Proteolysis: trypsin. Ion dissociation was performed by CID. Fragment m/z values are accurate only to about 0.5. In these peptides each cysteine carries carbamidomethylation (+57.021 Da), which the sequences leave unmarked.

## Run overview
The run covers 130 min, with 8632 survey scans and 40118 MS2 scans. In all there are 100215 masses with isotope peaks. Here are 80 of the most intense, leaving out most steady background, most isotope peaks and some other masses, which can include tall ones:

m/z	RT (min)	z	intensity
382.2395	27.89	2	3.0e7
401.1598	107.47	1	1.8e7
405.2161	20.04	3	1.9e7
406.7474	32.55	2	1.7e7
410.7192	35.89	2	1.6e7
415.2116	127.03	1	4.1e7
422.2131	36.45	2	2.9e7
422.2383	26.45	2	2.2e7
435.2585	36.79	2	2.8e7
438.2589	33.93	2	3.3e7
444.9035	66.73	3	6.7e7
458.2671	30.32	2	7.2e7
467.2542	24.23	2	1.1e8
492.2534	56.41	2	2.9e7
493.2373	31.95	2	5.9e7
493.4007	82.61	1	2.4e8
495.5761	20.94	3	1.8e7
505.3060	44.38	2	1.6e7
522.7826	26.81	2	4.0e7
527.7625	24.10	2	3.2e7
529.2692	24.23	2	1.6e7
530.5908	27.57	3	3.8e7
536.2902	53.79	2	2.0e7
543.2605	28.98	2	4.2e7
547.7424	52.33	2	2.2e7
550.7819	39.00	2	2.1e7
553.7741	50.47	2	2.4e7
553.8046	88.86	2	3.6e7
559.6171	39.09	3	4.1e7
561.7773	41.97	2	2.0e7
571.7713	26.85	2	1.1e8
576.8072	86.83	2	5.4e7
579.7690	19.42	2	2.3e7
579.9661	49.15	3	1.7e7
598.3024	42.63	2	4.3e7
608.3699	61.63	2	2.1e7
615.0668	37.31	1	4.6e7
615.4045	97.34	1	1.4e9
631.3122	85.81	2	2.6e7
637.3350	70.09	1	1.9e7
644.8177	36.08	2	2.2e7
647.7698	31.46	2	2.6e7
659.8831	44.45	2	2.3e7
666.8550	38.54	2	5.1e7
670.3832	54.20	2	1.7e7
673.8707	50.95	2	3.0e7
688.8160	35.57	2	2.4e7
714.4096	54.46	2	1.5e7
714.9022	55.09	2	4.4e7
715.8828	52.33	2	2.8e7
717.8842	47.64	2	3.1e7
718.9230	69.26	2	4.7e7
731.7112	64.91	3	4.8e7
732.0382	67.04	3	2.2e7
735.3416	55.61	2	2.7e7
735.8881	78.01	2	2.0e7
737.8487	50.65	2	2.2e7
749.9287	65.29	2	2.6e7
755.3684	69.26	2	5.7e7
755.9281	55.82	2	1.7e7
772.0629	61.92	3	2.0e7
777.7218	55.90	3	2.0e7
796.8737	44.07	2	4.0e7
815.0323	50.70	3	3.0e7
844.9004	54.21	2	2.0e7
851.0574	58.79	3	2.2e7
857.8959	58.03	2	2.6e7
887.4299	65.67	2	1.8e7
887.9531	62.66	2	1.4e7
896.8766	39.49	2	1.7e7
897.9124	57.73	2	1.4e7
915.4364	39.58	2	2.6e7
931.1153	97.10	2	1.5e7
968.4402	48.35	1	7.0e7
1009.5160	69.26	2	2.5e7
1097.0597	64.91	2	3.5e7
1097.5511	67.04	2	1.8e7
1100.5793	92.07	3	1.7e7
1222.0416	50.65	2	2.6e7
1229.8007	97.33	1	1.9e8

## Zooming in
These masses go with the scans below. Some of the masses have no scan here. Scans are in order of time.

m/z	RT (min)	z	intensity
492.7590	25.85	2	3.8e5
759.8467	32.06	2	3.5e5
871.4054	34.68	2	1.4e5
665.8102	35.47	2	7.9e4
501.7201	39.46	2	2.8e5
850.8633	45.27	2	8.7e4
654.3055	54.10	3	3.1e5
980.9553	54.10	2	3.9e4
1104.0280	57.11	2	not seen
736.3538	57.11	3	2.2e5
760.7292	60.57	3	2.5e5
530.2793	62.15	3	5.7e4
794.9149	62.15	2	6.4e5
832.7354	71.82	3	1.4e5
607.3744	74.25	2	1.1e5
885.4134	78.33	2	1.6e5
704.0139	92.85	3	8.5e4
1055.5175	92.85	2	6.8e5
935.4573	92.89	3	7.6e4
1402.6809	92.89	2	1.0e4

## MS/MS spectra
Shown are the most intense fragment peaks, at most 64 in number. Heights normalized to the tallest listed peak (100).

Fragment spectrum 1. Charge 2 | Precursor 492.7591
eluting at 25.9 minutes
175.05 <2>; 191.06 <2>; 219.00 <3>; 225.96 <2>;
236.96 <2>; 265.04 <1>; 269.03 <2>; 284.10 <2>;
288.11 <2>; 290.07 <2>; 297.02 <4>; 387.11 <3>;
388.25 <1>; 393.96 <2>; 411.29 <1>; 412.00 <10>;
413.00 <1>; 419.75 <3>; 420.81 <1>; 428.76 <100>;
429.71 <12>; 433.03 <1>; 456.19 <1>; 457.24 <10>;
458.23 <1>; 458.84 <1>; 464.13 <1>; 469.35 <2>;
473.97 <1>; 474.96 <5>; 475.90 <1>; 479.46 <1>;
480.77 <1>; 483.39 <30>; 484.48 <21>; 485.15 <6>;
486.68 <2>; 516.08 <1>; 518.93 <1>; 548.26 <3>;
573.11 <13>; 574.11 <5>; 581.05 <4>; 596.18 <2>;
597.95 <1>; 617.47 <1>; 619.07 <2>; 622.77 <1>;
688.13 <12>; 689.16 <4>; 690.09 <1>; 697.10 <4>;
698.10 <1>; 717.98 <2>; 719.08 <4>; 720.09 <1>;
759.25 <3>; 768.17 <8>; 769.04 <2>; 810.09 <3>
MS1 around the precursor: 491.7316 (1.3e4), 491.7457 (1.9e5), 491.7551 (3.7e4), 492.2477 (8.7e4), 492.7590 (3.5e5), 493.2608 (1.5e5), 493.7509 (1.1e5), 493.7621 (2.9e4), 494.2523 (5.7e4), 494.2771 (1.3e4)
Peak annotations:
y8++ 428.76
precursor-H2O++ 483.39
y5 573.11
y6 688.13
b5 412.00
y9++ 457.24
y5 13C 574.11
b8 697.10
b7-NH3 581.05
y6 13C 689.16
b4 297.02
y7 759.25
b9 810.09
y3 387.11
a4 269.03
b5-H2O 393.96
y2 288.11
b3 225.96
b8 13C 698.10
b5 13C 413.00
Top candidate: AGPADGEVIR (confidence 0.99)

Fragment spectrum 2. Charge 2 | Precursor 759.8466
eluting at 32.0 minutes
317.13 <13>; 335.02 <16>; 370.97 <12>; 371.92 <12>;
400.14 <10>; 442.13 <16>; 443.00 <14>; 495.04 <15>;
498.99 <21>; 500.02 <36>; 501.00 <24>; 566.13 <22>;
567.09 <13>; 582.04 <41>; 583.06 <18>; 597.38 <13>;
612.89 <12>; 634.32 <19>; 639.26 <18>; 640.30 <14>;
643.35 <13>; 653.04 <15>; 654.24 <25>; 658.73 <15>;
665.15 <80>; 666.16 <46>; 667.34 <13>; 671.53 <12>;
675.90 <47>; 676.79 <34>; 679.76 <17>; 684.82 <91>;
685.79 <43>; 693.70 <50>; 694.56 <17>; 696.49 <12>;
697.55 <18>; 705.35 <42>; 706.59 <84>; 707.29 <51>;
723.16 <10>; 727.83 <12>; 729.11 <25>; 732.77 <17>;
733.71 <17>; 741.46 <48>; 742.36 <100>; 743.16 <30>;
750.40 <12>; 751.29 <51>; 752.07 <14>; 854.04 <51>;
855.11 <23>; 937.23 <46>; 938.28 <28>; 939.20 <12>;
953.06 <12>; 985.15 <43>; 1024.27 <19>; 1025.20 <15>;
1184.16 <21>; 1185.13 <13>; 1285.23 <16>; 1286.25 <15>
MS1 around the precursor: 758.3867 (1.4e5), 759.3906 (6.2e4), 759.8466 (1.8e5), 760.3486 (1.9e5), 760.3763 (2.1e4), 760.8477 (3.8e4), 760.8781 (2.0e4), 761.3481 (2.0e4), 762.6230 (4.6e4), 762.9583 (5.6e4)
Peak annotations:
b6 665.15
y8 854.04
b13++ 693.70
b9 937.23
y5 582.04
b9 13C 938.28
y8 13C 855.11
b5 566.13
b10 1024.27
y5 13C 583.06
y3 335.02
y4 495.04
b10 13C 1025.20
y12++ 658.73
y6 653.04
Top candidate: SDLHIVSNASCTTN (confidence 0.99)

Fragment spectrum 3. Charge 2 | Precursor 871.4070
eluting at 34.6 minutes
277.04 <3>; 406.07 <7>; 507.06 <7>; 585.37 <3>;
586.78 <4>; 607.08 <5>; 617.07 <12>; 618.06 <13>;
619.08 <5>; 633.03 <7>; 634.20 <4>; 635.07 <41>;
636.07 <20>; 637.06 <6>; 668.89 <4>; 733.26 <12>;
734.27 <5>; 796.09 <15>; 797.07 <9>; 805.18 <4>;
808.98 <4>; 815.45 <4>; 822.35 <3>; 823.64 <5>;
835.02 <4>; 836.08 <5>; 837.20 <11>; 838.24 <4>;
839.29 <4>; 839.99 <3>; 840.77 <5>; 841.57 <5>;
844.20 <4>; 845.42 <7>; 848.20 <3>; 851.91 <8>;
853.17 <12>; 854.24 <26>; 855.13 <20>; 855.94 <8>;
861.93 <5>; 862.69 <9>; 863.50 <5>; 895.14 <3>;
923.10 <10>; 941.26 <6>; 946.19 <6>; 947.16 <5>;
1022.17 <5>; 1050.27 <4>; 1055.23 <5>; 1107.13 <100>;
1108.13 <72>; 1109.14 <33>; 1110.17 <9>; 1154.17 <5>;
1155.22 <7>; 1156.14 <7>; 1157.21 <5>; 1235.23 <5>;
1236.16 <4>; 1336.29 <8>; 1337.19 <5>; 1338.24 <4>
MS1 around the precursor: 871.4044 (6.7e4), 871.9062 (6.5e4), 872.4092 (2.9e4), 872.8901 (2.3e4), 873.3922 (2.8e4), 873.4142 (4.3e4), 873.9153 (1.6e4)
Peak annotations:
y9 1107.13
y9 13C 1108.13
b5 635.07
b5 13C 636.07
y6 796.09
b5-NH3 or y10++ 618.06
b5-H2O 617.07
y12++ 733.26
y6 13C 797.07
y11 1336.29
b4 507.06
b3 406.07
y5 633.03
b8 946.19
y10 1235.23
a5 607.08
y10 13C 1236.16
b2 277.04
y7 895.14
Top candidate: IYETQPDVYNNTER (confidence 0.99)

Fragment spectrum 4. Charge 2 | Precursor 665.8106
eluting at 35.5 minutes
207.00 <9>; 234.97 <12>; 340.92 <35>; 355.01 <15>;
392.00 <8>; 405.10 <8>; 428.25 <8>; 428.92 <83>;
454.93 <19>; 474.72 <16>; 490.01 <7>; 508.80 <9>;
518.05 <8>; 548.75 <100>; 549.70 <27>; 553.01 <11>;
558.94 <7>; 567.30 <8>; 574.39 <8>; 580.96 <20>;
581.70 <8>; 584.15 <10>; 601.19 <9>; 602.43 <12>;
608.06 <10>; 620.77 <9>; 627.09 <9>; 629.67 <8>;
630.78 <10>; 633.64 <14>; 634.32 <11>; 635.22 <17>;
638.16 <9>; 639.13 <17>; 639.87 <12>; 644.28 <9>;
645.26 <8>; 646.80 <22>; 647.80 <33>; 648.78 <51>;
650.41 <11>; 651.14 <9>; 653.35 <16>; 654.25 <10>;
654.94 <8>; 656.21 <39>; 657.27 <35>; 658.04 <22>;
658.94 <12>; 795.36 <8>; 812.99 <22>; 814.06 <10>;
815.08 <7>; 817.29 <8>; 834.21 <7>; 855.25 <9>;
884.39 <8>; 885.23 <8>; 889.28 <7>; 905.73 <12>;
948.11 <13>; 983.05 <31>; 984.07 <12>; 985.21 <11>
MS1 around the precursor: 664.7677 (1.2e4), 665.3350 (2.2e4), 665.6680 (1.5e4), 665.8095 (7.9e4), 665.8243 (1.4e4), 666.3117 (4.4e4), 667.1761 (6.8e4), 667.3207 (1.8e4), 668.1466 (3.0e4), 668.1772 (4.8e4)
Peak annotations:
y10++ 548.75
y9 983.05
y7 812.99
b2 234.97
y9 13C 984.07
y7 13C 814.06
y11++ 584.15
a2 207.00
b5 518.05
b4 405.10
y4 392.00
a5 490.01
Top candidate: YALGLM[+15.9949]NCTSGK (confidence 0.95)

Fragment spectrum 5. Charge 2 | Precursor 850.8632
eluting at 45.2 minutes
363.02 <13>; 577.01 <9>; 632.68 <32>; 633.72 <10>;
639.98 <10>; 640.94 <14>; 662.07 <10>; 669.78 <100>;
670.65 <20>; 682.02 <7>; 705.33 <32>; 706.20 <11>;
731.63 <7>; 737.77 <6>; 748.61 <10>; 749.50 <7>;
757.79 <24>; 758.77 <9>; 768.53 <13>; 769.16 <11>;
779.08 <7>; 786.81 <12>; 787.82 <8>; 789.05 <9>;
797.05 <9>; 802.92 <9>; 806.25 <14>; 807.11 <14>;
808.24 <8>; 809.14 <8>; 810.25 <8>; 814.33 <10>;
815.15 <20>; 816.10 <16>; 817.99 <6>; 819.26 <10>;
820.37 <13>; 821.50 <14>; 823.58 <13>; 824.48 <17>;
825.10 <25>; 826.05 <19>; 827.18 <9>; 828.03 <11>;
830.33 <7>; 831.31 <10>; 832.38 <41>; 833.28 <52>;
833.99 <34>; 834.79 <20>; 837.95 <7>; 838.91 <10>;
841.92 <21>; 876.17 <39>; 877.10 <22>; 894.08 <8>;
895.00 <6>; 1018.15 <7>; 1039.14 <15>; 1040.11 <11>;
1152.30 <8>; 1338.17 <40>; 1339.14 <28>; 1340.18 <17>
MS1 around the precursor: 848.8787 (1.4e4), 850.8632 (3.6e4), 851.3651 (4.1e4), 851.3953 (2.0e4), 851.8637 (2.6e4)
Peak annotations:
y11++ 669.78
y11 1338.17
y7 876.17
y12++ 705.33
y11 13C 1339.14
b8 825.10
y7 13C 877.10
precursor-H2O++ 841.92
y14++ 815.15
y8 1039.14
b4 363.02
y13++ 786.81
y8 13C 1040.11
b7 662.07
y4 577.01
a9 894.08
y6 779.08
Top candidate: AGYAPSDYPSDSEWR (confidence 0.99)

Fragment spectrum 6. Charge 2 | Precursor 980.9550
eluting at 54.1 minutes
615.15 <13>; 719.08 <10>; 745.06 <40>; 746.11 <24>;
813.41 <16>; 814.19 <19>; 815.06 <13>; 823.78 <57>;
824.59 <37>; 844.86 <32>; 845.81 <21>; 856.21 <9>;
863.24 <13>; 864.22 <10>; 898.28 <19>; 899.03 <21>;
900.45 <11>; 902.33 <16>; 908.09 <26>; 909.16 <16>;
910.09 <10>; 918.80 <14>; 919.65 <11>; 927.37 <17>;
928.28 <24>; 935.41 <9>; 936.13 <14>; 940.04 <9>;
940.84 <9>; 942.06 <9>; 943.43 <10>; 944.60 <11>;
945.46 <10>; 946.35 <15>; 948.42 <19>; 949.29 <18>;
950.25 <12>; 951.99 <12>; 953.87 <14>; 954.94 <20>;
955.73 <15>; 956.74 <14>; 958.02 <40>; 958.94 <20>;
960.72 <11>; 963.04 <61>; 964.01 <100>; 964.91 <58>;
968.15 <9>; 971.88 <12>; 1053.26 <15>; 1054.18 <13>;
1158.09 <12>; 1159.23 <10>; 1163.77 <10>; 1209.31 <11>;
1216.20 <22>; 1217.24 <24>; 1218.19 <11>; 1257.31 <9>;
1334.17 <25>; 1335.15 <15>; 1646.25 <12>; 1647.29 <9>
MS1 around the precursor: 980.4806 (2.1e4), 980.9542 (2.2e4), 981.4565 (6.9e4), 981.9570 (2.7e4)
Peak annotations:
y14++ 823.78
y7 745.06
y8 908.09
y7 13C 746.11
b11 1216.20
y8 13C 909.16
b10 1053.26
precursor-H2O++ 971.88
y11 1257.31
b9 940.04
Top candidate: ASGVPYEVHIYPGCGHAF (confidence 0.99)

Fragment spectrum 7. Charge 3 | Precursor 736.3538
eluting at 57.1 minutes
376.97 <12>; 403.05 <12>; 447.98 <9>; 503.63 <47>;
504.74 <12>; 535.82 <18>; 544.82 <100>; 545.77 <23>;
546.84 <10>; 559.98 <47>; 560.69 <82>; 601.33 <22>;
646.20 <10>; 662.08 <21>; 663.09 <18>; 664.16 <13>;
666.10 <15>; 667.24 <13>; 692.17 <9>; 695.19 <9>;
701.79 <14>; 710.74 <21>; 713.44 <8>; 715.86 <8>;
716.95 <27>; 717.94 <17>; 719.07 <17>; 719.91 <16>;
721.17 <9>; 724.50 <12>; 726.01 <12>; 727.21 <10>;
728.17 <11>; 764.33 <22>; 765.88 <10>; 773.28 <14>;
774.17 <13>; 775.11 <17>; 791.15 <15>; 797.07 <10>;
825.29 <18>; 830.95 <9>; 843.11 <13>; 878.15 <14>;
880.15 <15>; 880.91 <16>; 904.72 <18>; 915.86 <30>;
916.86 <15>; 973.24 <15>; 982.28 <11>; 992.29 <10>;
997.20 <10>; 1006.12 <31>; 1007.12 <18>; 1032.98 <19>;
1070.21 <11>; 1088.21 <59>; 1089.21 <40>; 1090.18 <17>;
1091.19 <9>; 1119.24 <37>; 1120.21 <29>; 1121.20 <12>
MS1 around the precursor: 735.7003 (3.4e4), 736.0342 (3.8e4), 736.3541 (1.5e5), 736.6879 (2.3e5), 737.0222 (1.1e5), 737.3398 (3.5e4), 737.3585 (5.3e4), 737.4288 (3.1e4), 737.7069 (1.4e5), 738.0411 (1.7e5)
Peak annotations:
y10++ 544.82
b9++ 560.69
y10 1088.21
b8++ 503.63
y10 13C 1089.21
b9 1119.24
b8 1006.12
b16++ 915.86
b9 13C 1120.21
y11++ 601.33
y6 662.08
b8 13C 1007.12
y7 775.11
b11++ 666.10
b15++ 880.15
b17++ or y9-H2O 973.24
b13++ 773.28
b7 843.11
y3 376.97
y17++ 997.20
y4 447.98
b14++ 830.95
Top candidate: RGEEEEIYLPDTIDVADSR (confidence 0.99)

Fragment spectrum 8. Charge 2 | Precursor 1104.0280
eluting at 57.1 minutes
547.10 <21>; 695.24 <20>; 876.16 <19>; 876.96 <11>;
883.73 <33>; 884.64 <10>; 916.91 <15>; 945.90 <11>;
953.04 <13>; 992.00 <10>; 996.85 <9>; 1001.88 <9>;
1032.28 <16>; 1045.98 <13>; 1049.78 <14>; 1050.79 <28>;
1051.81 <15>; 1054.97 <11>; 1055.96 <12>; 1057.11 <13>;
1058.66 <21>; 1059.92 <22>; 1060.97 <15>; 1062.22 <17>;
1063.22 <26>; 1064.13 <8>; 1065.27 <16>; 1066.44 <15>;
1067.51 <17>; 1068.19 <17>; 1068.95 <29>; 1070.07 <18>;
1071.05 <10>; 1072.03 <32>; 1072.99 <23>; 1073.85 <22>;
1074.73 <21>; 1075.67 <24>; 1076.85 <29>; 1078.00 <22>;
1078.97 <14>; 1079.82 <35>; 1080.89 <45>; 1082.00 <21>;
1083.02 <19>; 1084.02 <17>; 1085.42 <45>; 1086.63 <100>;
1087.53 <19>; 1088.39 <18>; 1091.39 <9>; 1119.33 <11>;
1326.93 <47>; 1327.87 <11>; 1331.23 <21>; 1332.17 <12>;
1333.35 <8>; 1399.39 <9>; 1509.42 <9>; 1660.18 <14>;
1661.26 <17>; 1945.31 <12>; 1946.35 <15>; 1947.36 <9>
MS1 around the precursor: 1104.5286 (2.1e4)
Peak annotations:
y5 547.10
b11 1331.23
y8 876.16
b11 13C 1332.17
y8 13C 876.96
b9 1119.33
Top candidate: RGEEEEIYLPDTIDVADSR (confidence 0.60)

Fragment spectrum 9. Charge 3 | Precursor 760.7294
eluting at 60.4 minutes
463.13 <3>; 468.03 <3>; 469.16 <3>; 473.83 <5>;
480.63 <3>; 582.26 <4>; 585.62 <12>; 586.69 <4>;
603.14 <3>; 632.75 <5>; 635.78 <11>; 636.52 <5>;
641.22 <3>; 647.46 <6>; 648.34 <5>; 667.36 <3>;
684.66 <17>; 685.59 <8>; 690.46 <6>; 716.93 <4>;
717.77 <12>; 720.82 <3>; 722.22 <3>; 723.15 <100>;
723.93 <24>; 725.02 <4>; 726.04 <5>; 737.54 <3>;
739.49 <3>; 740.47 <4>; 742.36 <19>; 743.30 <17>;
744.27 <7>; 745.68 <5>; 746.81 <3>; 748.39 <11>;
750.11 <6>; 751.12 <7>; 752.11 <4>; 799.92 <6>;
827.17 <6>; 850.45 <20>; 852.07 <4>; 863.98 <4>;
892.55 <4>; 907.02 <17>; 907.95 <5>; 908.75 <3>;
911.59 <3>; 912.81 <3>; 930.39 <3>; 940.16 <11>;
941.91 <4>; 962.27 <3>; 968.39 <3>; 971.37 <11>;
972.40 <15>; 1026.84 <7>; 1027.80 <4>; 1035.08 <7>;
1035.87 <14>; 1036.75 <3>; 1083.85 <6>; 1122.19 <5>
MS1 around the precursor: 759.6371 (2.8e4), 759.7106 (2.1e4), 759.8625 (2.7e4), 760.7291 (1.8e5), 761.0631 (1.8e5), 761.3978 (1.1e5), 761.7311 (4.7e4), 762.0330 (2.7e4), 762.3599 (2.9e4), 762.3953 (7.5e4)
Peak annotations:
y19+++ 723.15
y15++ or b8-H2O 850.45
y13++ 742.36
y16++ 907.02
y18++ 1035.87
y10++ 585.62
y17++ 971.37
y14++ 799.92
Top candidate: IPQEITDALEPIKDNEEAVR (confidence 0.99)

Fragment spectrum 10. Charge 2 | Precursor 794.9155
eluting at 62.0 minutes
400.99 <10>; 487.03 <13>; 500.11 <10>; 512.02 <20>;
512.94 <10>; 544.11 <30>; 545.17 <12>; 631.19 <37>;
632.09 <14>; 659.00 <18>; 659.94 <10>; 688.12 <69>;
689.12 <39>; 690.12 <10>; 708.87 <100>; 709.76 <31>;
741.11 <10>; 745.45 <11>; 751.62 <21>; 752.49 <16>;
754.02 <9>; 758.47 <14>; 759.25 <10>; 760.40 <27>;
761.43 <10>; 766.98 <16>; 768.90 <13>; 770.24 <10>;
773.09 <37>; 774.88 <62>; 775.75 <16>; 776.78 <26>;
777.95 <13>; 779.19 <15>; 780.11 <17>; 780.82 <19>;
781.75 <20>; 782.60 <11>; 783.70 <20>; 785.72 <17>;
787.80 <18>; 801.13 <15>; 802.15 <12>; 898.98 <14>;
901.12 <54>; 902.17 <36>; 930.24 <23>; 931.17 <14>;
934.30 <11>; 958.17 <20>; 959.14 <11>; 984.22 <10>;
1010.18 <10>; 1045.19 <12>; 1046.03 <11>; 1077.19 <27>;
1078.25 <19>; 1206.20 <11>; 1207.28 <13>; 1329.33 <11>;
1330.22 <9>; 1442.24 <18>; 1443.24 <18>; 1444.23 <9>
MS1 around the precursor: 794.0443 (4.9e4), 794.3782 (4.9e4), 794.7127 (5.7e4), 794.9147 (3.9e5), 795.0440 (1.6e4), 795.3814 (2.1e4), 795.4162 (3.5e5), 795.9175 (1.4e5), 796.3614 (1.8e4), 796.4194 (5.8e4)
Peak annotations:
y13++ 708.87
y7 688.12
b8 901.12
y7 13C 689.12
y6 631.19
b8 13C 902.17
y5 544.11
y10 1077.19
y9 930.24
b5 512.02
b9 958.17
y10 13C 1078.25
b6 659.00
precursor-H2O++ 785.72
y8 801.13
y9 13C 931.17
y6 13C 632.09
y4 487.03
b10 1045.19
y5 13C 545.17
b9 13C 959.14
b13 1329.33
b6 13C 659.94
y8++ 400.99
b13 13C 1330.22
Top candidate: GDPIEFELGSGQVIK (confidence 0.99)

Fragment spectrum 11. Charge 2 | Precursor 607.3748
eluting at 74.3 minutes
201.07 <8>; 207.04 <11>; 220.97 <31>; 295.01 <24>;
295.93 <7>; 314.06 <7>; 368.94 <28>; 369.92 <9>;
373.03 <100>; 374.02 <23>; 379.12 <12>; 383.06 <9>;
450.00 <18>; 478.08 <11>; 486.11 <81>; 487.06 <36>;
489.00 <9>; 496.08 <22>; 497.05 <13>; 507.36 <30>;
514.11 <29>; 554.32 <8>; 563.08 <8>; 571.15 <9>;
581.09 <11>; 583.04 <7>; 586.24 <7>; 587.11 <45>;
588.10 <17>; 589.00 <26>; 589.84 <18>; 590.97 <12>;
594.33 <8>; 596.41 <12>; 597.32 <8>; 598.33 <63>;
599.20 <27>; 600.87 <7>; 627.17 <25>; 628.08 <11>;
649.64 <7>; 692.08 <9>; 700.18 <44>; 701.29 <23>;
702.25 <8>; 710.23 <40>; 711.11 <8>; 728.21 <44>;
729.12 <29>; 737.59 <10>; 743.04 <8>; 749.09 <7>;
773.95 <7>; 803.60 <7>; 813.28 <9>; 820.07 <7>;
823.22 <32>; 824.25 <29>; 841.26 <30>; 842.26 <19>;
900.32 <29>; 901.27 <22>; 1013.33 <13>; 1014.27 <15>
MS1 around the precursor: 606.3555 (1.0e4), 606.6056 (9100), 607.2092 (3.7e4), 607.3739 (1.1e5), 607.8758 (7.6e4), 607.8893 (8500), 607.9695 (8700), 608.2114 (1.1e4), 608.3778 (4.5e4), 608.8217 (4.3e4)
Peak annotations:
y3 373.03
y4 486.11
precursor-H2O++ 598.33
y5 587.11
y6 700.18
b7 728.21
b7-H2O 710.23
y4 13C 487.06
b8-H2O 823.22
y9++ 507.36
b8 841.26
b5 514.11
y8 900.32
b6 627.17
y3 13C 374.02
y6 13C 701.29
b5-H2O 496.08
b8 13C 842.26
y5 13C 588.10
y9 1013.33
b6 13C 628.08
b4-H2O 383.06
y7 813.28
b7-H2O 13C 711.11
b2 201.07
b3 314.06
Top candidate: SLISLLTLPEK (confidence 0.99)

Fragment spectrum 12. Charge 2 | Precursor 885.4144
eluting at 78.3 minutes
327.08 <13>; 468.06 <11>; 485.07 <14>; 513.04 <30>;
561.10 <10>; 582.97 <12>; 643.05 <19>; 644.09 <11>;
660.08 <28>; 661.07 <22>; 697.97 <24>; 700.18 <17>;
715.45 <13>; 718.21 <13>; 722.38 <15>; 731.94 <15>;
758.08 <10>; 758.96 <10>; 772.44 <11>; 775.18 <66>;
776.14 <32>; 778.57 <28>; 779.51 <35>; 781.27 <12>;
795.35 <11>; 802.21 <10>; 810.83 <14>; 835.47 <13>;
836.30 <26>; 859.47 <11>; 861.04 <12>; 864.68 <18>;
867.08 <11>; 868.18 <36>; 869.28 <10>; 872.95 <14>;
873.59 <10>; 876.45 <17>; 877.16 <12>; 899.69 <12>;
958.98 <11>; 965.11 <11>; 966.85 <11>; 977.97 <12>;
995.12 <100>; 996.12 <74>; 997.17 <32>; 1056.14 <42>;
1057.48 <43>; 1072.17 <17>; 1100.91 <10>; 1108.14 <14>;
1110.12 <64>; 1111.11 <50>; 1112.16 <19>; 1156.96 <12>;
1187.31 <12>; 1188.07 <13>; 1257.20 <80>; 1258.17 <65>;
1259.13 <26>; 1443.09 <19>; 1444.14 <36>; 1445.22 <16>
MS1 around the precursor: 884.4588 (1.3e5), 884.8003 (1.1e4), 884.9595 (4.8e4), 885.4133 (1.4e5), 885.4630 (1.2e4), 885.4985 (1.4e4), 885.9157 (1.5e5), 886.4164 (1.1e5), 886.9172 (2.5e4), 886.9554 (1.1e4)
Peak annotations:
y8 995.12
y10 1257.20
y8 13C 996.12
b6 775.18
y10 13C 1258.17
y9 1110.12
y9 13C 1111.11
b6 13C 776.14
b4 513.04
y12++ 778.57
b5 660.08
y5 697.97
b5-NH3 643.05
b9 1072.17
precursor-H2O++ 876.45
y11++ 722.38
a4 485.07
b3 327.08
y4 582.97
b10 1187.31
b6-NH3 758.08
Top candidate: VNLWFDPSLDYHTY (confidence 0.99)

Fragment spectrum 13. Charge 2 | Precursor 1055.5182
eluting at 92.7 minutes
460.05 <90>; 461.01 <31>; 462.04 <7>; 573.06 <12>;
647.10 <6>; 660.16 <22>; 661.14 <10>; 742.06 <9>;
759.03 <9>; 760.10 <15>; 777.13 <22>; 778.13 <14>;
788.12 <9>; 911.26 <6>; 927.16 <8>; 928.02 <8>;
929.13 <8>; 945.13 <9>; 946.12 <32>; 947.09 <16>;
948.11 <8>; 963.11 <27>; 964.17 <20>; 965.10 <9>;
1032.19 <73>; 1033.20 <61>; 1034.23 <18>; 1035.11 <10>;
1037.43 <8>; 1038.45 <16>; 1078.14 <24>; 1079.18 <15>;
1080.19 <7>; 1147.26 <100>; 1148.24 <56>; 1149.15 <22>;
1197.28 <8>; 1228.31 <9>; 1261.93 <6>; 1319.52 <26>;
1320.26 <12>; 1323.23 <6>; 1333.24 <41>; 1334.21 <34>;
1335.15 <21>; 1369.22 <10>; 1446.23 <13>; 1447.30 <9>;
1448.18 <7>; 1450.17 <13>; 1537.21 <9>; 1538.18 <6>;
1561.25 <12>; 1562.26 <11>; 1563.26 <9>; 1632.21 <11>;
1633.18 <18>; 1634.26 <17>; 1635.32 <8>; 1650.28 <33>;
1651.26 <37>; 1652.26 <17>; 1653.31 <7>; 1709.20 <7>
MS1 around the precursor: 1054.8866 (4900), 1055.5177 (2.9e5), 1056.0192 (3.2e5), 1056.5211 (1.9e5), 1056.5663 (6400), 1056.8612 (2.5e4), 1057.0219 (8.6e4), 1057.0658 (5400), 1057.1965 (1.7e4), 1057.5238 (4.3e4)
Peak annotations:
y10 1147.26
y4 460.05
y9 1032.19
y9 13C 1033.20
y10 13C 1148.24
y11 1333.24
b14 13C 1651.26
y11 13C 1334.21
b14 1650.28
b8-NH3 946.12
y4 13C 461.01
b8 963.11
b9 1078.14
y6 660.16
b7 777.13
b8 13C 964.17
b8-NH3 13C 947.09
b9 13C 1079.18
b7-NH3 760.10
b7 13C 778.13
b12 1450.17
y5 573.06
y6 13C 661.14
b8-H2O 945.13
y7 788.12
b7-H2O 759.03
b13 1537.21
y15++ 911.26
b13 13C 1538.18
b6-NH3 647.10
Top candidate: SSNLFDLWDPFQSLPSTR (confidence 0.99)

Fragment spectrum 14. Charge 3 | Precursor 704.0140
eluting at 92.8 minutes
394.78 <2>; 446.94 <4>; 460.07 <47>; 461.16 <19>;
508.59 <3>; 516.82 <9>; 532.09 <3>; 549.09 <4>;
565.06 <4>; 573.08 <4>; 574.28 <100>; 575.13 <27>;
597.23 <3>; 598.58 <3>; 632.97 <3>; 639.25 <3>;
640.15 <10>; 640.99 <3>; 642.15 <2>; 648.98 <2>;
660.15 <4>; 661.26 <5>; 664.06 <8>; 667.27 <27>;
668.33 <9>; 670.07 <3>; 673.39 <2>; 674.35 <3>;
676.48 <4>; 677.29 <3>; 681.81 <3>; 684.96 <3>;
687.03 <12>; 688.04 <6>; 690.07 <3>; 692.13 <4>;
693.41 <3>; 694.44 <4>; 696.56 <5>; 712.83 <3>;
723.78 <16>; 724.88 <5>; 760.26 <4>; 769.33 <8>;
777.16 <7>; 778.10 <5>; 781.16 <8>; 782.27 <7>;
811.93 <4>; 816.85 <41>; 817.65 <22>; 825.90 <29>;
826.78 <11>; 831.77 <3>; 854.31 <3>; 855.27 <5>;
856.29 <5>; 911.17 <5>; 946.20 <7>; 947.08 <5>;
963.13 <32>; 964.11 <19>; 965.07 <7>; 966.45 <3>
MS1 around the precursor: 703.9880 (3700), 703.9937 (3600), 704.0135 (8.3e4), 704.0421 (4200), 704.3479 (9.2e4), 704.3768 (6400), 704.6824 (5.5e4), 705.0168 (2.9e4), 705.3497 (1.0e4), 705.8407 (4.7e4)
Same neutral mass as scan 13, in a different charge state and at about the same time. The peaks in common include that scan's b7, b8, y4, y5 and y6.
Peak annotations:
y10++ 574.28
y4 460.07
b14-H2O++ 816.85
b8 963.13
b14++ 825.90
y11++ 667.27
b8 13C 964.11
y4 13C 461.16
y12++ 723.78
y9++ 516.82
b6 664.06
b13++ 769.33
b7 777.16
y6 660.15
b5 549.09
y5 573.08
Top candidate: SSNLFDLWDPFQSLPSTR (confidence 0.99)

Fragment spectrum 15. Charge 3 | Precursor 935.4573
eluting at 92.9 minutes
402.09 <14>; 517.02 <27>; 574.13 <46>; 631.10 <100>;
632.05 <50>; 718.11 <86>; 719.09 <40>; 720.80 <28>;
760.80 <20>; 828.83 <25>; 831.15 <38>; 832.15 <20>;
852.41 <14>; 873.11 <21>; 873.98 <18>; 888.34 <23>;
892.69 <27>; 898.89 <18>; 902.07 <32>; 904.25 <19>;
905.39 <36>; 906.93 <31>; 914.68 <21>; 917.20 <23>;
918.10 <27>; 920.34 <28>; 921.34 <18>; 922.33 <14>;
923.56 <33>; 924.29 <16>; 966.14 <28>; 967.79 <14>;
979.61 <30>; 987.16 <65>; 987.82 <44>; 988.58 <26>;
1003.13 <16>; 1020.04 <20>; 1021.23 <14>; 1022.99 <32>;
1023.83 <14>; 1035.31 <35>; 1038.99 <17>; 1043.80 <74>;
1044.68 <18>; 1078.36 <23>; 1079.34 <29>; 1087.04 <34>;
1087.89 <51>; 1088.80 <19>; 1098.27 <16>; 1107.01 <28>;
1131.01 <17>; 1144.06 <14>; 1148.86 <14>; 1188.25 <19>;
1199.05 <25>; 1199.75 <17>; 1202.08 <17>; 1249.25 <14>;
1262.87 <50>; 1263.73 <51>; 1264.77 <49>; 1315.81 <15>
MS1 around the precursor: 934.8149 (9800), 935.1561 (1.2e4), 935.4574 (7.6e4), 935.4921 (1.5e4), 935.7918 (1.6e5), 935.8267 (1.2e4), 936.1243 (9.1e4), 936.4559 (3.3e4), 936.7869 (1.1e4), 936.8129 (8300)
Peak annotations:
y6 631.10
y7 718.11
b19++ 1043.80
b18++ 987.16
b20++ 1087.89
y5 574.13
y7 13C 719.09
y8 831.15
y20++ 1087.04
y19++ 1022.99
y14++ 720.80
y18++ 966.14
b21-H2O++ 1107.01
y4 517.02
y17++ 892.69
y16++ 828.83
b8 873.11
y8 13C 832.15
b23++ 1202.08
y3 402.09
b15++ 852.41
Top candidate: DSNLMAQLFQTDPELAQAISGGDLNR (confidence 0.99)

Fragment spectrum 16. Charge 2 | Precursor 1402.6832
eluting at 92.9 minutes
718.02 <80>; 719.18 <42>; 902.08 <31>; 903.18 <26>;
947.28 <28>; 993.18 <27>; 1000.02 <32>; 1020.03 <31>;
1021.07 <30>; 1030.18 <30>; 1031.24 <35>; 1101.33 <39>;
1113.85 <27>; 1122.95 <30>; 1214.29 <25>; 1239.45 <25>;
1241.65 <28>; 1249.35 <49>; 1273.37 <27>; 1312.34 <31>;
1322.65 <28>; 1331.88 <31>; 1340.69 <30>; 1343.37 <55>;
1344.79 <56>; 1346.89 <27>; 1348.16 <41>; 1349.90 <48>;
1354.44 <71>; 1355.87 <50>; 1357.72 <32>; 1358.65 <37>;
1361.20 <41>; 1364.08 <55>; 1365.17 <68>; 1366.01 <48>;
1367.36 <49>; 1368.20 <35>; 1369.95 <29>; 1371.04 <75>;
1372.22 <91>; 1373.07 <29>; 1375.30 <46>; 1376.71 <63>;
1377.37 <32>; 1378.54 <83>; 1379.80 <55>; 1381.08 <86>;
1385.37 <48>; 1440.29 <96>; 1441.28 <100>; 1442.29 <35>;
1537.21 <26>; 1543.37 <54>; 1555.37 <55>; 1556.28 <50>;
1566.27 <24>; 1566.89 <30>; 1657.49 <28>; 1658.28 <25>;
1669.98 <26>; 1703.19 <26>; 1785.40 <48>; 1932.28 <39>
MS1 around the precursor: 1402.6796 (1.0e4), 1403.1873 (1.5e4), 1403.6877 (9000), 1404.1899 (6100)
Peak annotations:
y14 13C 1441.28
y14 1440.29
y7 718.02
y13 1343.37
y15 1555.37
y15 13C 1556.28
b11 1249.35
y7 13C 719.18
y11 1101.33
y9 902.08
b9 1020.03
y10 1030.18
y12 1214.29
Top candidate: DSNLMAQLFQTDPELAQAISGGDLNR (confidence 0.90)

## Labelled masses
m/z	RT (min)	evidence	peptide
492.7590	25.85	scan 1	AGPADGEVIR
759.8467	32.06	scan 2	SDLHIVSNASCTTN
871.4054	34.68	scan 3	IYETQPDVYNNTER
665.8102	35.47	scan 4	YALGLM[+15.9949]NCTSGK
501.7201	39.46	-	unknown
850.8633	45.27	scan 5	AGYAPSDYPSDSEWR
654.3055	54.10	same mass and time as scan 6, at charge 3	ASGVPYEVHIYPGCGHAF
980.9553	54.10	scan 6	ASGVPYEVHIYPGCGHAF
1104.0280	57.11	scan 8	RGEEEEIYLPDTIDVADSR (uncertain)
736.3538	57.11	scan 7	RGEEEEIYLPDTIDVADSR
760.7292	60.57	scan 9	IPQEITDALEPIKDNEEAVR
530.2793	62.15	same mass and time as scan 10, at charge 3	GDPIEFELGSGQVIK
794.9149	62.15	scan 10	GDPIEFELGSGQVIK
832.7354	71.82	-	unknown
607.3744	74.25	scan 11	SLISLLTLPEK
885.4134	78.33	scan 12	VNLWFDPSLDYHTY
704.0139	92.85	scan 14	SSNLFDLWDPFQSLPSTR
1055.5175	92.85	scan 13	SSNLFDLWDPFQSLPSTR
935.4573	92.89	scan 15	DSNLMAQLFQTDPELAQAISGGDLNR
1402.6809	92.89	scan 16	DSNLMAQLFQTDPELAQAISGGDLNR